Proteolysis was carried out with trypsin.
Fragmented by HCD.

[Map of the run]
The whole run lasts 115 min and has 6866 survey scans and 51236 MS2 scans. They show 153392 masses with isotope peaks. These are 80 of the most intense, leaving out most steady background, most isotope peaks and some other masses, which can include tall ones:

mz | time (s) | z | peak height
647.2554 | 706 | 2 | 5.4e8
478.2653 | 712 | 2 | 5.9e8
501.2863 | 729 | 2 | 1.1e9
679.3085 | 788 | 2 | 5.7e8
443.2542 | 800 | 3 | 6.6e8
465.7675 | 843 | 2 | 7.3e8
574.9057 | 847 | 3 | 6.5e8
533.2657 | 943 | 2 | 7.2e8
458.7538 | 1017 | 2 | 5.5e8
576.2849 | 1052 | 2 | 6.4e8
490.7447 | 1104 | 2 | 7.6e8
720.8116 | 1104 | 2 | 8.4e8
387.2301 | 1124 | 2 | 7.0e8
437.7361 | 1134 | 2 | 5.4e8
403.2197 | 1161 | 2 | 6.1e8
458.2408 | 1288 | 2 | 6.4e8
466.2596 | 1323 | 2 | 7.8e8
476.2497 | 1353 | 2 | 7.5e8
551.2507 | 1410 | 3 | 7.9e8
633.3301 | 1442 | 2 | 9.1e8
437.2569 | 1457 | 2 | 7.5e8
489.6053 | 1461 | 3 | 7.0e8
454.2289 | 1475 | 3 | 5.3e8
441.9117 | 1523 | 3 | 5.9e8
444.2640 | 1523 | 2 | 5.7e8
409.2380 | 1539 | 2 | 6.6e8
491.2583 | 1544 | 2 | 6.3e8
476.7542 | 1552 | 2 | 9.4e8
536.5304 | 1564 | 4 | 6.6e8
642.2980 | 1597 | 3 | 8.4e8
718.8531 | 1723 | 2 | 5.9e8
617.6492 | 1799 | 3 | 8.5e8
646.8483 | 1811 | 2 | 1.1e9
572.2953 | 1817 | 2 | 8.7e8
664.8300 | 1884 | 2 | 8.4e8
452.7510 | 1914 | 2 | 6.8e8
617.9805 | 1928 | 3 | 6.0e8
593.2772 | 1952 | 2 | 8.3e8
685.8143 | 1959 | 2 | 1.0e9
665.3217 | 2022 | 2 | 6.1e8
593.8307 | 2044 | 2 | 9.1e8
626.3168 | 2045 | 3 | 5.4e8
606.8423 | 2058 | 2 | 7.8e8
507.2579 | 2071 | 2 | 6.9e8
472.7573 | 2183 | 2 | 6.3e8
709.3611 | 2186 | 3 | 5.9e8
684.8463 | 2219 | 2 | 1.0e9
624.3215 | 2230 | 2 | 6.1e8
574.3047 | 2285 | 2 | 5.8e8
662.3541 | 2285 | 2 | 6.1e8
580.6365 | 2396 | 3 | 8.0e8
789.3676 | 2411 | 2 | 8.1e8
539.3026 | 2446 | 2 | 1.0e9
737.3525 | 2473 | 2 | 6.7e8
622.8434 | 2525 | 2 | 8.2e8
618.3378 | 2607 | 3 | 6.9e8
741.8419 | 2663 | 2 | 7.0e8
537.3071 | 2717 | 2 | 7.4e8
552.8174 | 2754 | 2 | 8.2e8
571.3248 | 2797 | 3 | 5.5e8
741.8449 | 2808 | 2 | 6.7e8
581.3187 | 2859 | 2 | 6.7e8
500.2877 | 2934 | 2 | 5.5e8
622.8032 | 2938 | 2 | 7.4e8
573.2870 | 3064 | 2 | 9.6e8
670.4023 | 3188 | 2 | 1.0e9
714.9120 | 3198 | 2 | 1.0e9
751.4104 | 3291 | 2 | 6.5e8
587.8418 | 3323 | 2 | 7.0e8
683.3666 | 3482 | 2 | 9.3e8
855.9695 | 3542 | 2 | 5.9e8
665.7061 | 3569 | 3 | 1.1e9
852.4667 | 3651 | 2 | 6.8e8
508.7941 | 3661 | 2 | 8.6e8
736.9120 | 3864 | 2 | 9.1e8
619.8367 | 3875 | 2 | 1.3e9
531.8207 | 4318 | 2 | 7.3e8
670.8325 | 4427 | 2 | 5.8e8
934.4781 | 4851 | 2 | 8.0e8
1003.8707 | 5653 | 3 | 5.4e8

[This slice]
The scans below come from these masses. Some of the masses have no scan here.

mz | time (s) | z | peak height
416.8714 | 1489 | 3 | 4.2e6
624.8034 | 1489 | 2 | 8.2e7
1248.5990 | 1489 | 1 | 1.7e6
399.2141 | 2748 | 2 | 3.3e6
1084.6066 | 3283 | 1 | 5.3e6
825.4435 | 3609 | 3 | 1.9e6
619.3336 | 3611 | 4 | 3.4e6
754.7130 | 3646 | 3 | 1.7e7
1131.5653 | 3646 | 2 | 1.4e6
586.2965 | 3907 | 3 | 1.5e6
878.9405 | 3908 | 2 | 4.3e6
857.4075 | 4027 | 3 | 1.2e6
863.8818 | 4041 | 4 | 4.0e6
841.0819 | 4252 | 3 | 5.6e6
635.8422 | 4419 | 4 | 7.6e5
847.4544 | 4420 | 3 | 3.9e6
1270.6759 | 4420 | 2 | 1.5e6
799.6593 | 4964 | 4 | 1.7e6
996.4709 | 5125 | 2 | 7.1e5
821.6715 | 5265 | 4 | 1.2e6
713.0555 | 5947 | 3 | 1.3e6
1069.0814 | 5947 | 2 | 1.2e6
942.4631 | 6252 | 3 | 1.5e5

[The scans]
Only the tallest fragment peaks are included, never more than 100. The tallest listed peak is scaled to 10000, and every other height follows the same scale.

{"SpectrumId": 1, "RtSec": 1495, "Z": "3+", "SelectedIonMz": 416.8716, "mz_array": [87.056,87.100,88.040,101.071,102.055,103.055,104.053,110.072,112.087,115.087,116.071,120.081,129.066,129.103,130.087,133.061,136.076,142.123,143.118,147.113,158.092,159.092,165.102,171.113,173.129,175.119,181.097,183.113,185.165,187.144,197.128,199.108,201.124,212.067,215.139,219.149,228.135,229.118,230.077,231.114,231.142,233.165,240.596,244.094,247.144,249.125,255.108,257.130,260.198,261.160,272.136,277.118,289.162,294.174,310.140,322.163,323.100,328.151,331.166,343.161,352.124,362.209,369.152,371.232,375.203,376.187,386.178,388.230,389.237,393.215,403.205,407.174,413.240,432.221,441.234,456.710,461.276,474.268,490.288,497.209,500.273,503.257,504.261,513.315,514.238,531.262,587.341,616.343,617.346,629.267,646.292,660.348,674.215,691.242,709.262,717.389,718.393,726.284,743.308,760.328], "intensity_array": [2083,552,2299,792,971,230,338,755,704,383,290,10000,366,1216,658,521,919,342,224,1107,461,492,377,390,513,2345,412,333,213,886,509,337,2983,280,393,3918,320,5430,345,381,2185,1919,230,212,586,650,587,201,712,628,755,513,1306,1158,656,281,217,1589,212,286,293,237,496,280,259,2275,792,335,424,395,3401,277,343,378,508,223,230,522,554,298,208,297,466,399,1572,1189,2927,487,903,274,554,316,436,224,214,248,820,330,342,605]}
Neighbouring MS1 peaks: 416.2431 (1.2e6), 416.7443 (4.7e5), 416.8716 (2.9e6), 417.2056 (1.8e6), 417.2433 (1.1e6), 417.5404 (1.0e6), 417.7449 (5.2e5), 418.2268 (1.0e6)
Leading candidate: VEFINDQNNR 99%
Fragment ions:
y1: 175.119
y2: 289.162
y3: 403.205
y4: 531.262
y5: 646.292
y6: 760.328
b2: 229.118
b3: 376.187
y1-NH3: 158.092
y2-NH3: 272.136
y3-NH3: 386.178
y4-NH3: 514.238
y5-NH3: 629.267
y6-NH3: 743.308
a2: 201.124
internal IND: 343.161
internal FIN: 375.203
N immonium: 87.056
D immonium: 88.040
Q immonium: 101.071
E immonium: 102.055
R-NH3 immonium: 112.087
F immonium: 120.081
Probable co-eluting peptide: LTLDNVR [z=2] - b2 215.139, y3 388.230, y4 503.257, y5 616.343, y6 717.389

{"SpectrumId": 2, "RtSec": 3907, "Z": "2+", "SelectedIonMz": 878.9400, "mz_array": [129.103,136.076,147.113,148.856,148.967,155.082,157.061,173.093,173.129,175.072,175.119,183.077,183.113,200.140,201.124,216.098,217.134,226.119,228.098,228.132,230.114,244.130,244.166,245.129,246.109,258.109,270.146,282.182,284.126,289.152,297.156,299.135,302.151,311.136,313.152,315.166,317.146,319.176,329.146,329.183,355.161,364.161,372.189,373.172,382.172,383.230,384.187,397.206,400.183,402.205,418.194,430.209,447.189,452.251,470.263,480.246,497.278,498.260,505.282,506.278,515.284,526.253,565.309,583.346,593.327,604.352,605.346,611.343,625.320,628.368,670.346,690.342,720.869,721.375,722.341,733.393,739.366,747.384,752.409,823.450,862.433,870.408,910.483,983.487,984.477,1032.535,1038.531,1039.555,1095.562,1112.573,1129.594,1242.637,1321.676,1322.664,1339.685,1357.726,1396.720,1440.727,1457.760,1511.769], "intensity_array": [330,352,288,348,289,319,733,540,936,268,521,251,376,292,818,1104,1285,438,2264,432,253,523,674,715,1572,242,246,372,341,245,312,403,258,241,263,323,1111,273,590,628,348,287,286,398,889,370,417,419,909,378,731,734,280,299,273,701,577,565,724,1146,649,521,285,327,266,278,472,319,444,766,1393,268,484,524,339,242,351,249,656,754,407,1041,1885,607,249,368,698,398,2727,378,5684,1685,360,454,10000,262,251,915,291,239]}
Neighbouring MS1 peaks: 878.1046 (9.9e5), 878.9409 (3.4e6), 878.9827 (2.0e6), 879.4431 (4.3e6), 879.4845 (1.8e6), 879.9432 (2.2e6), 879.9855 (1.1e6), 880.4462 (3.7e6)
Leading candidate: SSAATPFGQSAFVSMLR 99%
Fragment ions:
y1: 175.119
y4: 506.278
y5: 605.346
y6: 752.409
y7: 823.450
y8: 910.483
y10: 1095.562
y11: 1242.637
y12: 1339.685
y12++: 670.346
y13: 1440.727
y13++: 720.869
y14: 1511.769
b2: 175.072
b3: 246.109
b4: 317.146
b5: 418.194
y12-H2O: 1321.676
y12-NH3: 1322.664
y14-H2O++: 747.384
b2-H2O: 157.061
b3-H2O: 228.098
b4-H2O: 299.135
b5-H2O: 400.183
a4: 289.152
internal AT-H2O: 155.082
internal AT: 173.093
internal QS: 216.098
internal PF-CO: 217.134
internal AAT-H2O: 226.119
internal SAA: 230.114
internal AAT: 244.130
internal PF: 245.129
internal ATP: 270.146
internal PFG: 302.151
internal PFGQ: 430.209
y13++ 13C: 721.375
Probable co-eluting peptide: LSVTNIPGIEEVNMIK [z=2] - y1 147.113, b2 201.124, y4 505.282, b5 515.284, y5 604.352, b6 628.368, y6 733.393, y7 862.433, y9 1032.535, y10 1129.594, y13 1457.760

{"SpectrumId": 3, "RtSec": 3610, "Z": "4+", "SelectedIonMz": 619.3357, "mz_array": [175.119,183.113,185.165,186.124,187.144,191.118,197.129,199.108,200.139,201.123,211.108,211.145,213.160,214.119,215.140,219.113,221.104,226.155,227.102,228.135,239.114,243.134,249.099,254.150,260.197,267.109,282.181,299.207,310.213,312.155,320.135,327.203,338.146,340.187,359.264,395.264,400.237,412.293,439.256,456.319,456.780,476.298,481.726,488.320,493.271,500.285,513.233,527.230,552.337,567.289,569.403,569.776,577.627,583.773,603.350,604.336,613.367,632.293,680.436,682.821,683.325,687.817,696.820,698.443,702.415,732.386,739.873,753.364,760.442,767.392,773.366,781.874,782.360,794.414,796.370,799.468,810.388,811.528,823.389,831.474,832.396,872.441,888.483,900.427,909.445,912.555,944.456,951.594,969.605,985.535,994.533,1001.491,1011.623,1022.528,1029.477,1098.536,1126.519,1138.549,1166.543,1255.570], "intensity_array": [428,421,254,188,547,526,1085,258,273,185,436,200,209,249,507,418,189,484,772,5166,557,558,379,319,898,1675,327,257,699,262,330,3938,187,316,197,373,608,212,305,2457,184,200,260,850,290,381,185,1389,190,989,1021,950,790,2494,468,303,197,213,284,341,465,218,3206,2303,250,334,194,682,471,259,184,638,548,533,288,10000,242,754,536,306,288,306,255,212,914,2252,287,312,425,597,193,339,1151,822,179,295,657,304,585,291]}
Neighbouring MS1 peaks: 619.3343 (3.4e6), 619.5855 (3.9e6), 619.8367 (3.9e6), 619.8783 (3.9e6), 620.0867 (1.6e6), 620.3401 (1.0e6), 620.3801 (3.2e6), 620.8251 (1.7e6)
Leading candidate: HEANTSRPC[Carbamidomethyl]IPELGTIELPVIK 99%
Fragment ions:
y2: 260.197
y3: 359.264
y4: 456.319
y5: 569.403
y6: 698.443
y7: 811.528
y9: 969.605
b2: 267.109
b3: 338.146
b7: 796.370
b9++: 527.230
b10: 1166.543
b10++: 583.773
b11++: 632.293
b12++: 696.820
b13++: 753.364
b14++: 781.874
b15++: 832.396
y6-H2O: 680.436
y9-H2O: 951.594
y9-H2O++: 476.298
b2-H2O: 249.099
b3-H2O: 320.135
b12-H2O++: 687.817
b14-NH3++: 773.366
b15-H2O++: 823.389
b17-H2O++: 944.456
b18-NH3++: 1001.491
a2: 239.114
a10: 1138.549
internal LPV: 310.213
internal IPE: 340.187
internal ELPV: 439.256

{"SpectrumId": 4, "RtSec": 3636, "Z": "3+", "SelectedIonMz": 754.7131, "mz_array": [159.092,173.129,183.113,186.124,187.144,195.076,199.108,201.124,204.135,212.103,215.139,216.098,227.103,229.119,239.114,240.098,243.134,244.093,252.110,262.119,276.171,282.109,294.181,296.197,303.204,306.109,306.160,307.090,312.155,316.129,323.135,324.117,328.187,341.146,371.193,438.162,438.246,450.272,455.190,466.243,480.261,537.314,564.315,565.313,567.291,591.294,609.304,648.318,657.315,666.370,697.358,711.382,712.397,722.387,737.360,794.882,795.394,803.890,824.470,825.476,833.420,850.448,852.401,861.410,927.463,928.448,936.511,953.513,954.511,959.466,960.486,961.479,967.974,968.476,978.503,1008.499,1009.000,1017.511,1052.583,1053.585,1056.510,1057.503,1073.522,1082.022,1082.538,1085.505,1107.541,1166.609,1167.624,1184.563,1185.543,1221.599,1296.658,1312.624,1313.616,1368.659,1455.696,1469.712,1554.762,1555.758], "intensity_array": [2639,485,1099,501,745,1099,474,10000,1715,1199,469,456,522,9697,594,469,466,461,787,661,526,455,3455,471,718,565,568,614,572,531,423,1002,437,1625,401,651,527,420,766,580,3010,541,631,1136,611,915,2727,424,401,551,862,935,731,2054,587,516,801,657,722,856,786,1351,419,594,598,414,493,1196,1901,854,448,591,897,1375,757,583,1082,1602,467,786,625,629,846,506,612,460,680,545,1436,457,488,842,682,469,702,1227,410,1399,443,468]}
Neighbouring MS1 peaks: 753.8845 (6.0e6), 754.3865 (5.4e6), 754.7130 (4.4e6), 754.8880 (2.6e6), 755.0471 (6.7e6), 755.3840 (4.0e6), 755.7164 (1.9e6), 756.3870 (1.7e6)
Leading candidate: VEVTLNHTFNEQQIEWFK 99%
Fragment ions:
y2: 294.181
y3: 480.261
y4: 609.304
y5: 722.387
y6: 850.448
y7: 978.503
y8: 1107.541
y9: 1221.599
y10: 1368.659
y11: 1469.712
y12++: 803.890
y15++: 967.974
y16++: 1017.511
y17++: 1082.022
b2: 229.119
b3: 328.187
y2-H2O: 276.171
y4-H2O: 591.294
y6-NH3: 833.420
y7-H2O: 960.486
y7-NH3: 961.479
y12-H2O++: 794.882
y13-NH3++: 852.401
y15-NH3++: 959.466
y16-H2O++: 1008.499
y16-NH3++: 1009.000
y17-NH3++: 1073.522
a2: 201.124
internal TL-CO: 187.144
internal TL: 215.139
internal NE-CO: 216.098
internal HT: 239.114
internal IE: 243.134
internal NE: 244.093
internal NH: 252.110
internal FN: 262.119
internal EW: 316.129
internal QIE: 371.193
internal TLNH: 466.243
W immonium: 159.092
y15++ 13C: 968.476
Probable co-eluting peptide: NPENVELFNFVGK [z=2] - y2 204.135, b2 212.103, y3 303.204, b3 341.146, y4 450.272, b4 455.190, y5 564.315, y6 711.382, y7 824.470, y8 953.513, y9 1052.583, b9 1057.503

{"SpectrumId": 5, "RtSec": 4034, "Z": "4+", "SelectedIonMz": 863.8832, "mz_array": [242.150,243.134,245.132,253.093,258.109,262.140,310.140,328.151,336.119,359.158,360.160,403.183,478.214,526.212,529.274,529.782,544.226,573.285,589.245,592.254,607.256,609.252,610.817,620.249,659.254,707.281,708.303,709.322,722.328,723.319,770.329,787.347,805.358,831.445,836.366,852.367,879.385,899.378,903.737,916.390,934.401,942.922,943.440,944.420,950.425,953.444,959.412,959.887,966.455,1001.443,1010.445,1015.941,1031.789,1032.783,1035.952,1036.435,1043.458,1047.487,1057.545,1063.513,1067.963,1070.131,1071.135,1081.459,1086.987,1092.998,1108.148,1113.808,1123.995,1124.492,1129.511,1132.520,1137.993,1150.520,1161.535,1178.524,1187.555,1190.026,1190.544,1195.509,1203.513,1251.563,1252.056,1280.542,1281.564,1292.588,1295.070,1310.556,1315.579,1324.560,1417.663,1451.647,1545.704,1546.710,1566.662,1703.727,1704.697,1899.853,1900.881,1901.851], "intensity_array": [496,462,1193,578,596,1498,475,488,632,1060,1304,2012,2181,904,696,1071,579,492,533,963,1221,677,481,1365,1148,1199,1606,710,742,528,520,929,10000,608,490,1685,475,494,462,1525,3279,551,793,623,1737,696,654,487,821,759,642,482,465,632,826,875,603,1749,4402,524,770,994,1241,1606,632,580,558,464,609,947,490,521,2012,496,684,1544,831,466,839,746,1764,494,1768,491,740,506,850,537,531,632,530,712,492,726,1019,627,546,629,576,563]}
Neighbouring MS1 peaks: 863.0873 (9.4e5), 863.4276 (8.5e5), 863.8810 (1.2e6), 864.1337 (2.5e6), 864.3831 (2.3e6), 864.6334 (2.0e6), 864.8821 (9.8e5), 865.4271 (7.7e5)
Leading candidate: LMDYGFHSPTMSWPVHDC[Carbamidomethyl]LMIEPTESEDK 99%
Fragment ions:
y2: 262.140
y4: 478.214
y5: 607.256
y6: 708.303
y7: 805.358
y7++: 403.183
y8: 934.401
y9: 1047.487
y10: 1178.524
y12: 1451.647
y13: 1566.662
y14: 1703.727
y14++: 852.367
y16: 1899.853
y16++: 950.425
y17++: 1043.458
y18++: 1086.987
y21++: 1251.563
y22++: 1295.070
y26+++: 1031.789
y27+++: 1070.131
y28+++: 1113.808
b2: 245.132
b3: 360.160
b11: 1280.542
b17++: 1001.443
b18++: 1081.459
b19++: 1137.993
b20++: 1203.513
b22++: 1324.560
y5-H2O: 589.245
y7-H2O: 787.347
y8-H2O: 916.390
b22-H2O++: 1315.579
internal IE: 243.134
internal HD: 253.093
internal EPT-H2O: 310.140
internal EPT: 328.151
internal DYG: 336.119
internal HDC[Carbamidomethyl]L: 526.212
internal PTESE: 544.226
internal PTESED: 659.254
internal PVHDC[Carbamidomethyl]L: 722.328
Probable co-eluting peptide: TITEQIQEVENNMPETSHFLAR [z=3] - b5 573.285, y7 831.445, y9 1057.545, y13 1545.704

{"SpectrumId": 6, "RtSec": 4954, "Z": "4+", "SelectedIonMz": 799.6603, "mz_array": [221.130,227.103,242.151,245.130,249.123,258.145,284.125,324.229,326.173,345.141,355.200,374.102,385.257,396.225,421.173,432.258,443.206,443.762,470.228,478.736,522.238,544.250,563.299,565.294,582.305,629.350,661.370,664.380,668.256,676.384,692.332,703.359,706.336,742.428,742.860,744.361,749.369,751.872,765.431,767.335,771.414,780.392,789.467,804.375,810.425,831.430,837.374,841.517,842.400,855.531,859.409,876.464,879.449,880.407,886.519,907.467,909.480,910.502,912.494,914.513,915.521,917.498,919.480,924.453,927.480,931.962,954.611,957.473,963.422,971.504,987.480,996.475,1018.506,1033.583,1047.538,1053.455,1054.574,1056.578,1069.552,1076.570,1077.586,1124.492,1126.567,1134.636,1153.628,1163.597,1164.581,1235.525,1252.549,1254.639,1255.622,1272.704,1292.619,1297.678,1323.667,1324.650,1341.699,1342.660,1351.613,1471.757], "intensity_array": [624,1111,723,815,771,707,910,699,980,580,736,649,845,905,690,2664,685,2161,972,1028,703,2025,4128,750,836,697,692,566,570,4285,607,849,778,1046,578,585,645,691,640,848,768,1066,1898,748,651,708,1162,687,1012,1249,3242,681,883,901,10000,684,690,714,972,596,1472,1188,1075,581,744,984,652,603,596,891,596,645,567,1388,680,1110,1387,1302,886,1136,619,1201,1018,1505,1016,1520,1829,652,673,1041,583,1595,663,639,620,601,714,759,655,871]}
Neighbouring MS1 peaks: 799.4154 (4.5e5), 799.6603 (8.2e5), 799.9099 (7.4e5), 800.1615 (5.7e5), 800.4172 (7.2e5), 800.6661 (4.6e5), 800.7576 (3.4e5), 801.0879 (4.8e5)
Leading candidate: ASFHTPFAPLGQSPEGVSSYTFPLIMGSLR via the M+1 peak 98%
Fragment ions:
y4: 432.258
y5: 563.299
y6: 676.384
y7: 789.467
y8: 886.519
y8++: 443.762
y9: 1033.583
y10: 1134.636
y13: 1471.757
y17++: 927.480
b4: 443.206
b5: 544.250
b8: 859.409
b9++: 478.736
b10: 1069.552
b11: 1126.567
b12: 1254.639
b13-H2O: 1323.667
b13-NH3: 1324.650
b16-NH3++: 804.375
internal GSL: 258.145
internal PEG: 284.125
internal PLI: 324.229
internal PLGQ: 396.225
internal PEGVS: 470.228

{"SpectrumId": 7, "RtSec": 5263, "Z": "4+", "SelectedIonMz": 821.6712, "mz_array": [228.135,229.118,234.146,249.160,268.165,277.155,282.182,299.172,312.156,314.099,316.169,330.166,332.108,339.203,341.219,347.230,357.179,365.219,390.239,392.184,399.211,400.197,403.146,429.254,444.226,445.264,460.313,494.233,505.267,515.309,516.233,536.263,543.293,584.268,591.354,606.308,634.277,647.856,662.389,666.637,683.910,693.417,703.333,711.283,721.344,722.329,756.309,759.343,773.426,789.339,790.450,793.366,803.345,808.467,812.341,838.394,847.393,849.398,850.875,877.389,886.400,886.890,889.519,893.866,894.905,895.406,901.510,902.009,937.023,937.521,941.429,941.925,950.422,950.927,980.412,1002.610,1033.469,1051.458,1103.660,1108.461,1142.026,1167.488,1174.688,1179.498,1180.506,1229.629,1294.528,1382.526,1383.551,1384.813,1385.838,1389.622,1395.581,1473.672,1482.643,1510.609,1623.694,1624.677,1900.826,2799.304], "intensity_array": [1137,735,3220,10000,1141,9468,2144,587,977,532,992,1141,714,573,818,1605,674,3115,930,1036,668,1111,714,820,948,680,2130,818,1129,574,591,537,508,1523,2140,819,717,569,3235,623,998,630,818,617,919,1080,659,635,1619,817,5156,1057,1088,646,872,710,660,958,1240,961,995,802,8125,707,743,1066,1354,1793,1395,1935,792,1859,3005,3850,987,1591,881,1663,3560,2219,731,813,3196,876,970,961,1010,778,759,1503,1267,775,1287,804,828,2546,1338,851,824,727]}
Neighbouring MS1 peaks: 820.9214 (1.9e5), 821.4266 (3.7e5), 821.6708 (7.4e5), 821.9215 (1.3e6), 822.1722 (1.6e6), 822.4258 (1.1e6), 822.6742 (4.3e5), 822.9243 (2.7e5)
Leading candidate: LYIDTDAGSDQHPGTEAQPLATLVQAMLISK 99%
Fragment ions:
y2: 234.146
y3: 347.230
y4: 460.313
y5: 591.354
y6: 662.389
y7: 790.450
y8: 889.519
y8++: 445.264
y9: 1002.610
y10: 1103.660
y11: 1174.688
y13: 1384.813
b2: 277.155
b3: 390.239
b4: 505.267
b5: 606.308
b6: 721.344
b8: 849.398
b10: 1051.458
b16++: 850.875
b17++: 886.400
b18++: 950.422
y7-NH3: 773.426
y13-H2O++: 683.910
b6-H2O: 703.333
b17-H2O++: 877.389
a2: 249.160
internal VQ: 228.135
internal ID: 229.118
internal PLA: 282.182
internal VQA: 299.172
internal IDT-H2O: 312.156
internal DTD-H2O: 314.099
internal AML: 316.169
internal IDT: 330.166
internal DTD: 332.108
internal QPL: 339.203
internal LVQ: 341.219
internal YID: 392.184
internal DTDA: 403.146
internal AMLI: 429.254
internal QAML: 444.226
internal PGTEAQ: 584.268
b18++ 13C: 950.927

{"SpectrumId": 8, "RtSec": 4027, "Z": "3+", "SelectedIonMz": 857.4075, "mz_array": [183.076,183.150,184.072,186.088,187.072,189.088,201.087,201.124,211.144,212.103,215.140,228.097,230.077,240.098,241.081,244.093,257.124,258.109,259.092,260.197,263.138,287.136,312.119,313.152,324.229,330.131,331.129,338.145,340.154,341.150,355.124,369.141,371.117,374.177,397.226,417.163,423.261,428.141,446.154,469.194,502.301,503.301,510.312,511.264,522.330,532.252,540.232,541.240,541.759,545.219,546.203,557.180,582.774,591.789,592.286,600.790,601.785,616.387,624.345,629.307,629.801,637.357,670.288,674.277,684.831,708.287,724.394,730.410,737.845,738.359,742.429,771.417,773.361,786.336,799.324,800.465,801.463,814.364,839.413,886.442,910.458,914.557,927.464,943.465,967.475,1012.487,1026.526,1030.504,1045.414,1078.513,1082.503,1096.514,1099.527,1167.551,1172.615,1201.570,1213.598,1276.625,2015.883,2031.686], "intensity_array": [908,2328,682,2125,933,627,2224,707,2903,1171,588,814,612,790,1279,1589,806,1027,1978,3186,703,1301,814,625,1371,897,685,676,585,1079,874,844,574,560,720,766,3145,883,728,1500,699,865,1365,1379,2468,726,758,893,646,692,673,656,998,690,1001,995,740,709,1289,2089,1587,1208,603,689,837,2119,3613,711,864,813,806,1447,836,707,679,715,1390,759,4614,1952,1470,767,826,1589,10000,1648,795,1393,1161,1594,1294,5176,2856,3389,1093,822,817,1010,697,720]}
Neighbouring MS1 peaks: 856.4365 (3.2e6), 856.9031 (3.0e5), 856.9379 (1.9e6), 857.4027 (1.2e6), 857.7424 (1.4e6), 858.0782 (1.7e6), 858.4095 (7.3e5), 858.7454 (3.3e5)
Leading candidate: LPIWNFDGSSTGQAEGADSDVYLK 99%
Fragment ions:
y2: 260.197
y3: 423.261
y4: 522.330
y5: 637.357
y6: 724.394
y7: 839.413
y8: 910.458
y9: 967.475
y10: 1096.514
y11: 1167.551
b2: 211.144
b3: 324.229
b4: 510.312
b5: 624.345
b6: 771.417
b7: 886.442
b8: 943.465
b9: 1030.504
y10-H2O: 1078.513
b9-H2O: 1012.487
b10-H2O: 1099.527
a2: 183.150
internal AE-H2O: 183.076
internal GQ: 186.088
internal EG: 187.072
internal ST: 189.088
internal AE: 201.087
internal AEG-H2O: 240.098
internal GAD: 244.093
internal GQA: 257.124
internal AEG: 258.109
internal VY: 263.138
internal TGQ: 287.136
internal PIW: 397.226
internal DSDV: 417.163
internal PIWN: 511.264
internal PIWNFD: 773.361

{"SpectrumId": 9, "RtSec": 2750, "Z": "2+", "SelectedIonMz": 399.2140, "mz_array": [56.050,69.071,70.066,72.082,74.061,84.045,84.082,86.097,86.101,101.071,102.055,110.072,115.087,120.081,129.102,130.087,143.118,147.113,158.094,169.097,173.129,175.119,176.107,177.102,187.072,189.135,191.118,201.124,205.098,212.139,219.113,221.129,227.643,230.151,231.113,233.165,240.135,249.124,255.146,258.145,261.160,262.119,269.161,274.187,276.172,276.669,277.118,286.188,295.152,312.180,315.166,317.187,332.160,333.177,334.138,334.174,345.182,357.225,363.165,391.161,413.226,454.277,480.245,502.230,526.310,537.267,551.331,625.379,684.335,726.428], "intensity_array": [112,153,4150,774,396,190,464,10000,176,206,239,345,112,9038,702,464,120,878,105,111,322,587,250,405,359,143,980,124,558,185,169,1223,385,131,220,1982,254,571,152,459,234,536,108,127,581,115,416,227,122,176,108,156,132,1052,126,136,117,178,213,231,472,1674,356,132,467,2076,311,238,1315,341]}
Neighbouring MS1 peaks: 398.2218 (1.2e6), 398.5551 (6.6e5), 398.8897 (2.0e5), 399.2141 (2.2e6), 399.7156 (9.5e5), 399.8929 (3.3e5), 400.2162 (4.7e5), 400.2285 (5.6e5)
Leading candidate: LFGFGEK 98%
Fragment ions:
y1: 147.113
y3: 333.177
y4: 480.245
y5: 537.267
y6: 684.335
b2: 261.160
y1-H2O: 129.102
y1-NH3: 130.087
y2-H2O: 258.145
y3-H2O: 315.166
a2: 233.165
internal FG-CO: 177.102
internal GE: 187.072
internal FG: 205.098
internal GFG: 262.119
internal FGE: 334.138
internal GFGE: 391.161
E-H2O immonium: 84.045
K-NH3 immonium: 84.082
L/I immonium: 86.097
E immonium: 102.055
F immonium: 120.081

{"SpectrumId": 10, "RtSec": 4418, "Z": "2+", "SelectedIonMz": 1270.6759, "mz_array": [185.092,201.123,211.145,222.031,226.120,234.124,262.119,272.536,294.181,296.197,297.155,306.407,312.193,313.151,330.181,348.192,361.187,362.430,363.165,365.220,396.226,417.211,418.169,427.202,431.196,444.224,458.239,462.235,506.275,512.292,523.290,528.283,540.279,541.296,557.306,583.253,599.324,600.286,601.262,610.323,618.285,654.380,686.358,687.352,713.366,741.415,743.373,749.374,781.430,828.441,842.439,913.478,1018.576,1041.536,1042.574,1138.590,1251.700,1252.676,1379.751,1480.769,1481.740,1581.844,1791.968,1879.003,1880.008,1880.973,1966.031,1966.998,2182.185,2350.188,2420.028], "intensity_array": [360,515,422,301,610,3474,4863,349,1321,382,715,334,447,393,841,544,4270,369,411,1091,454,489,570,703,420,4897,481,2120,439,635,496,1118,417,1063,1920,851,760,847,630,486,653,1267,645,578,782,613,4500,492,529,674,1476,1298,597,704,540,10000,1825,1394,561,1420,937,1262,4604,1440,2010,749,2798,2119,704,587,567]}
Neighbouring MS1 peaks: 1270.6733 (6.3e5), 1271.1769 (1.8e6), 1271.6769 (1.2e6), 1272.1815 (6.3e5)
Leading candidate: NFVTISSPLTTQLPQAVGSAYAFK 99%
Fragment ions:
y2: 294.181
y3: 365.220
y4: 528.283
y5: 599.324
y6: 686.358
y7: 743.373
y8: 842.439
y9: 913.478
y10: 1041.536
y11: 1138.590
y14: 1480.769
y15: 1581.844
y17: 1791.968
y18: 1879.003
y19: 1966.031
b2: 262.119
b3: 361.187
b4: 462.235
y3-NH3: 348.192
b4-H2O: 444.224
b5-H2O: 557.306
a2: 234.124
internal SP: 185.092
internal VT: 201.123
internal PL: 211.145
internal PQ: 226.120
internal PQA: 297.155
internal PLT: 312.193
internal PQAV: 396.226
internal PQAVGS: 540.279
internal PLTTQ: 541.296
internal PLTTQL: 654.380
y18 13C: 1880.008

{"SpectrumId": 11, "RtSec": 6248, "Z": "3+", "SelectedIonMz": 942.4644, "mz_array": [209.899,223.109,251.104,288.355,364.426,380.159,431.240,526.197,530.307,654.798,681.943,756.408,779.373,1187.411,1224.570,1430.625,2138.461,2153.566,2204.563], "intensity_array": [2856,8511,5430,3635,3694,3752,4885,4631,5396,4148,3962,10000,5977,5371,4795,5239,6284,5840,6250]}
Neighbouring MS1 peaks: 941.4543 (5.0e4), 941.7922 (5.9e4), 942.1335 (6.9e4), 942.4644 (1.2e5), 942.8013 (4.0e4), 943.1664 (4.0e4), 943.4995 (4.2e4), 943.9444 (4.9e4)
Leading candidate: SYEGLFYFLGSIVNFSQDPEVHFK via the M+2 peak 55%
Fragment ions:
y3: 431.240
y4: 530.307
y6: 756.408
b2: 251.104
a2: 223.109

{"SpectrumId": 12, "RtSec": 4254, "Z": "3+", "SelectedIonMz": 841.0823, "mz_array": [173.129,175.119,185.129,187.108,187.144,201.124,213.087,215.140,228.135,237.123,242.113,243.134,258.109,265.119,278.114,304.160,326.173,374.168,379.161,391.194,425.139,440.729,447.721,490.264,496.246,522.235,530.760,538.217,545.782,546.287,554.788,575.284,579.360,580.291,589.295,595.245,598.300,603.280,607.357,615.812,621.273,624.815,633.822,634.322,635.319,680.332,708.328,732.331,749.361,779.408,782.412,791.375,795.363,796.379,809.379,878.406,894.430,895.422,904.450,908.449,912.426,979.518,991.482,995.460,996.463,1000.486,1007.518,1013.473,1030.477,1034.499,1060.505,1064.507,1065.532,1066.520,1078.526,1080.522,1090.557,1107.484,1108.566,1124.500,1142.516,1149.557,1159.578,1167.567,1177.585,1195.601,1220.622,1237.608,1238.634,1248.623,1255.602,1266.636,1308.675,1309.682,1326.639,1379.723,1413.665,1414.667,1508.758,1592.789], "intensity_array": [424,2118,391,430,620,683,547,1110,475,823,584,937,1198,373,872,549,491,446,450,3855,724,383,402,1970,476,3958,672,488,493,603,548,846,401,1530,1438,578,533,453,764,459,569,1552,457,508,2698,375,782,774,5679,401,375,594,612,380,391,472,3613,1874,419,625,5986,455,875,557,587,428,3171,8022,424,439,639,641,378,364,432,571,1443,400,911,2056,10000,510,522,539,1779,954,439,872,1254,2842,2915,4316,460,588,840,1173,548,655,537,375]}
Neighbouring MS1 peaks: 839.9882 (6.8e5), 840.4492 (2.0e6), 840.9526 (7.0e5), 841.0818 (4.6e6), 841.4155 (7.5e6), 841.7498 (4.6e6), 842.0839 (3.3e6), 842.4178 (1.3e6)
Leading candidate: VSIGIHGDDITSAIETYNLMSER 99%
Fragment ions:
y1: 175.119
y2: 304.160
y3: 391.194
y4: 522.235
y5: 635.319
y6: 749.361
y7: 912.426
y8: 1013.473
y9: 1142.516
y10: 1255.602
y11: 1326.639
y12: 1413.665
b2: 187.108
b6: 607.357
b8: 779.408
b9: 894.430
b9++: 447.721
b10: 1007.518
b11: 1108.566
b11++: 554.788
b12: 1195.601
b12++: 598.300
b13: 1266.636
b13++: 633.822
b14: 1379.723
b15: 1508.758
y3-NH3: 374.168
y6-NH3: 732.331
y8-H2O: 995.460
y9-H2O: 1124.500
b11-H2O: 1090.557
b11-H2O++: 545.782
b12-H2O: 1177.585
b12-H2O++: 589.295
b13-H2O: 1248.623
b13-H2O++: 624.815
a6: 579.360
a10: 979.518
a13: 1238.634
internal SI-CO: 173.129
internal AI: 185.129
internal IT-CO: 187.144
internal SI: 201.124
internal IT: 215.140
internal NL: 228.135
internal TY-CO: 237.123
internal IE: 243.134
internal TY: 265.119
internal YN: 278.114
internal TYN: 379.161
b11-H2O++ 13C: 546.287
b13++ 13C: 634.322
y8-H2O 13C: 996.463
y12 13C: 1414.667

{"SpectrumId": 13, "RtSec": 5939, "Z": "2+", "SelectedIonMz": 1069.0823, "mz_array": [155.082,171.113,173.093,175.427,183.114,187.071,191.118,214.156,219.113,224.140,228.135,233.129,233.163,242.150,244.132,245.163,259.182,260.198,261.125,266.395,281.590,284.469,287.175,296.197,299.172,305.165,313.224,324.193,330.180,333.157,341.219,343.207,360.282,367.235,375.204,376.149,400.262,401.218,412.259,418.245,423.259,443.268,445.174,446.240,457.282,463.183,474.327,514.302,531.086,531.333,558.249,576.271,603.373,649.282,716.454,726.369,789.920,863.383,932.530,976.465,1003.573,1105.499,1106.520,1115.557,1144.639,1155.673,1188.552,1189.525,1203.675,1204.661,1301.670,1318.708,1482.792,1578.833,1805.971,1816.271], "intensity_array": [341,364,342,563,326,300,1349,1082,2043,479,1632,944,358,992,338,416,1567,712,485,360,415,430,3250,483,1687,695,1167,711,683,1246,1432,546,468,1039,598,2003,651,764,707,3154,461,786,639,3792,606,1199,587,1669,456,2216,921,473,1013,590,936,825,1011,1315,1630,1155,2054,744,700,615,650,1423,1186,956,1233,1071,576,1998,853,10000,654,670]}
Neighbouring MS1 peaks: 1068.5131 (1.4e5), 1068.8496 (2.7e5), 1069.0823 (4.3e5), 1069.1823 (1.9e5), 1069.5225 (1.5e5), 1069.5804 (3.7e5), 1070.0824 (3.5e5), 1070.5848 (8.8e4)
Leading candidate: AFIGGLPYDSIATDIETILK 99%
Fragment ions:
y2: 260.198
y4: 474.327
y5: 603.373
y6: 716.454
y8: 932.530
y9: 1003.573
y11: 1203.675
y12: 1318.708
y14: 1578.833
y14++: 789.920
y17: 1805.971
b2: 219.113
b5: 446.240
y12-NH3: 1301.670
a2: 191.118
a5: 418.245
internal IGG: 228.135
internal IGGL: 341.219
internal FIGG: 375.204
internal PYD: 376.149
internal PYDS: 463.183
internal PYDSI: 576.271

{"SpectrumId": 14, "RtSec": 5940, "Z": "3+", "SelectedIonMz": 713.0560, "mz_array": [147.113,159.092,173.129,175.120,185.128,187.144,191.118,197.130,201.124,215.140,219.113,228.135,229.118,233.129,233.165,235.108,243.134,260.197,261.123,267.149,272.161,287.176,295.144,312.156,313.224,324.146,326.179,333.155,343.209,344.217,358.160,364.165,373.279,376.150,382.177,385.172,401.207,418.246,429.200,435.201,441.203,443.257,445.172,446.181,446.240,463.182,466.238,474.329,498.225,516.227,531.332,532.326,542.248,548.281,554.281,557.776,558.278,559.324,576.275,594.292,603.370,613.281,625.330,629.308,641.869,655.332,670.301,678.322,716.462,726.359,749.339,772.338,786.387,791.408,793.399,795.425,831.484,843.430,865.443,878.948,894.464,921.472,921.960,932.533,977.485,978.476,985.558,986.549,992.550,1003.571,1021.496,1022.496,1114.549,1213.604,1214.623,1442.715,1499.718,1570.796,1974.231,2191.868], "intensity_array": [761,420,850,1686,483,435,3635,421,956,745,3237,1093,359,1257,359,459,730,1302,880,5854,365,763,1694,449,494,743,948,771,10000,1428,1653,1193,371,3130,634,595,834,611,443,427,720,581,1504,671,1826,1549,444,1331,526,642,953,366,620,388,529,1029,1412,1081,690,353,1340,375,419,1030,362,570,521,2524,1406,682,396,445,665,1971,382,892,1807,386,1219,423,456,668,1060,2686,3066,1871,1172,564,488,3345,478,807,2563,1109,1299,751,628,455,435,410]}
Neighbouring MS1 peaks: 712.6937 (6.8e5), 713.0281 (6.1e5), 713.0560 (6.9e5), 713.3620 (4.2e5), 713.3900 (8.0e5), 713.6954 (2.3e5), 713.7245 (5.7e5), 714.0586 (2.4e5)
The same neutral mass as scan 13, in a different charge state and at about the same time. Recurring here: scan 13's b2, b5, y2, y4, y5, y6, y8 and y9.
Leading candidate: AFIGGLPYDSIATDIETILK 99%
Fragment ions:
y1: 147.113
y2: 260.197
y3: 373.279
y3++: 187.144
y4: 474.329
y5: 603.370
y6: 716.462
y7: 831.484
y8: 932.533
y9: 1003.571
b2: 219.113
b5: 446.240
b6: 559.324
b10: 1021.496
y9-H2O: 985.558
y9-NH3: 986.549
a2: 191.118
a5: 418.246
a6: 531.332
internal IGG: 228.135
internal SIA: 272.161
internal DIE: 358.160
internal PYD: 376.150
internal PYDS: 463.182
Probable co-eluting peptide: FFSAIEDIVHWLGYDPAR [z=3] - y1 175.120, b2 295.144, y3 343.209, b3 382.177, y6 678.322, y7 791.408, y8 977.485, y9 1114.549

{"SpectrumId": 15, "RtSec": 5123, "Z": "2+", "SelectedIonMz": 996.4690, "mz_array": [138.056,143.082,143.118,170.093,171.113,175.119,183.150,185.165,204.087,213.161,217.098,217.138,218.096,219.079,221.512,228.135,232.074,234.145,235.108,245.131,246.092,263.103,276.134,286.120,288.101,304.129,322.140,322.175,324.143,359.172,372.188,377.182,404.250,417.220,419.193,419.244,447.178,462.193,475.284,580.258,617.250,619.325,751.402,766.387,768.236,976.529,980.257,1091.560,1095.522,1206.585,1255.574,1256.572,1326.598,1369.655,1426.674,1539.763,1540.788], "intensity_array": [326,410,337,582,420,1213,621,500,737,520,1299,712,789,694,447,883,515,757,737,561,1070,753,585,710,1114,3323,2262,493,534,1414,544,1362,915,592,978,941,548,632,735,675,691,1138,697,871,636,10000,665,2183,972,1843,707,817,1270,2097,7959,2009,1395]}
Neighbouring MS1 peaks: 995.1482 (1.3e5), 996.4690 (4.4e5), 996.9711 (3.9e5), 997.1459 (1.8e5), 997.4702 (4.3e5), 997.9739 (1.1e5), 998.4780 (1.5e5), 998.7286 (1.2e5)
Leading candidate: FSSMLGYDDPLFAELMR 99%
Fragment ions:
y1: 175.119
y3: 419.244
y5: 619.325
y6: 766.387
y8: 976.529
y9: 1091.560
y10: 1206.585
y11: 1369.655
y12: 1426.674
y13: 1539.763
b2: 235.108
b3: 322.140
b2-H2O: 217.098
b3-H2O: 304.129
internal LG-CO: 143.118
internal LG: 171.113
internal ML-CO: 217.138
internal SM: 219.079
internal ML: 245.131
internal SSML: 419.193

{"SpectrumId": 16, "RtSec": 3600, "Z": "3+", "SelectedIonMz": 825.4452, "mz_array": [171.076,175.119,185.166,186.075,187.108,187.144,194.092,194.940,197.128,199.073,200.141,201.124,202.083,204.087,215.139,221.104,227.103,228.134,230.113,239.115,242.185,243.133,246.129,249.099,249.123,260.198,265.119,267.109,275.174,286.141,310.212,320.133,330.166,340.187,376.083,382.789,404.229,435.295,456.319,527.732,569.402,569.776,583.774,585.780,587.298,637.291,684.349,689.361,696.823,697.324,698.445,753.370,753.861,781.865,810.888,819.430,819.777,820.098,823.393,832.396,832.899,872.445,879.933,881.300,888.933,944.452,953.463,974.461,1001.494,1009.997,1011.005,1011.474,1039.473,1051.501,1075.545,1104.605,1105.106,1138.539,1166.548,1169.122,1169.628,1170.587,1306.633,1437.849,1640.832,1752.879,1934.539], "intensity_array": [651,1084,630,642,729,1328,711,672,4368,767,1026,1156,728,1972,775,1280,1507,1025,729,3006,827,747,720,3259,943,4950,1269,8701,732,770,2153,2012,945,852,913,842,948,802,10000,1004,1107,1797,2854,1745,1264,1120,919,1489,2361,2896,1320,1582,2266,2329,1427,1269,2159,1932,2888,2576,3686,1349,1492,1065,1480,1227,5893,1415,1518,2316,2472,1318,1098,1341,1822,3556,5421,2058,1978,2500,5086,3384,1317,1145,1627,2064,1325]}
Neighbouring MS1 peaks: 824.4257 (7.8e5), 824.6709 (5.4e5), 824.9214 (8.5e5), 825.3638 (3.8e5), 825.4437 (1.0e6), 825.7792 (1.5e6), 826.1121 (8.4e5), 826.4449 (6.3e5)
The same neutral mass as scan 3, in a different charge state and at about the same time. The peaks in common include scan 3's b12++, b13++, b14++, b15++, y2, y4, y5 and y6.
Leading candidate: HEANTSRPC[Carbamidomethyl]IPELGTIELPVIK 99%
Fragment ions:
y2: 260.198
y4: 456.319
y5: 569.402
y6: 698.445
y20++: 1104.605
y21++: 1169.122
b2: 267.109
b10: 1166.548
b10++: 583.774
b12++: 696.823
b13++: 753.370
b14++: 781.865
b15++: 832.396
b16++: 888.933
b17++: 953.463
b18++: 1009.997
y2-H2O: 242.185
b2-H2O: 249.099
b3-H2O: 320.133
b15-H2O++: 823.393
b16-H2O++: 879.933
b17-H2O++: 944.452
b18-NH3++: 1001.494
a2: 239.115
a10: 1138.539
p-H2O+++: 819.430
p-NH3+++: 819.777
internal TI-CO: 187.144
internal PV: 197.128
internal TI: 215.139
internal PE: 227.103
internal EL: 243.133
internal LPV: 310.212
internal IPE: 340.187
b12++ 13C: 697.324
b15++ 13C: 832.899
y20++ 13C: 1105.106
y21++ 13C: 1169.628

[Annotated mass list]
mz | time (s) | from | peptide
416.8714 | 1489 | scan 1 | VEFINDQNNR
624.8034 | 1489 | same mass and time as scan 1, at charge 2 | VEFINDQNNR
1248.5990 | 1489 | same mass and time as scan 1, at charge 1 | VEFINDQNNR
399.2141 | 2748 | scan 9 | LFGFGEK
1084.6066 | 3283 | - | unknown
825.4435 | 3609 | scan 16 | HEANTSRPC[Carbamidomethyl]IPELGTIELPVIK
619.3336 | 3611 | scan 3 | HEANTSRPC[Carbamidomethyl]IPELGTIELPVIK
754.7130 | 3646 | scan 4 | VEVTLNHTFNEQQIEWFK
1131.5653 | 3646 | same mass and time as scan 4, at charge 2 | VEVTLNHTFNEQQIEWFK
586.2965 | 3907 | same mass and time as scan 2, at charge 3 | SSAATPFGQSAFVSMLR
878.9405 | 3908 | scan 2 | SSAATPFGQSAFVSMLR
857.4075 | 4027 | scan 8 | LPIWNFDGSSTGQAEGADSDVYLK
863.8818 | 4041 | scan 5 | LMDYGFHSPTMSWPVHDC[Carbamidomethyl]LMIEPTESEDK
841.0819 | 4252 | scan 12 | VSIGIHGDDITSAIETYNLMSER
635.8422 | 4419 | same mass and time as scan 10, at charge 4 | NFVTISSPLTTQLPQAVGSAYAFK
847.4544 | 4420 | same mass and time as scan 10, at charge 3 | NFVTISSPLTTQLPQAVGSAYAFK
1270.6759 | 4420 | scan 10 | NFVTISSPLTTQLPQAVGSAYAFK
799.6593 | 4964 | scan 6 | ASFHTPFAPLGQSPEGVSSYTFPLIMGSLR via the M+1 peak
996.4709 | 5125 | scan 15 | FSSMLGYDDPLFAELMR
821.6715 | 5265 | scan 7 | LYIDTDAGSDQHPGTEAQPLATLVQAMLISK
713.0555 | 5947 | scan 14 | AFIGGLPYDSIATDIETILK
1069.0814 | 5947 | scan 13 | AFIGGLPYDSIATDIETILK
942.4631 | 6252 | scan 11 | SYEGLFYFLGSIVNFSQDPEVHFK via the M+2 peak (uncertain)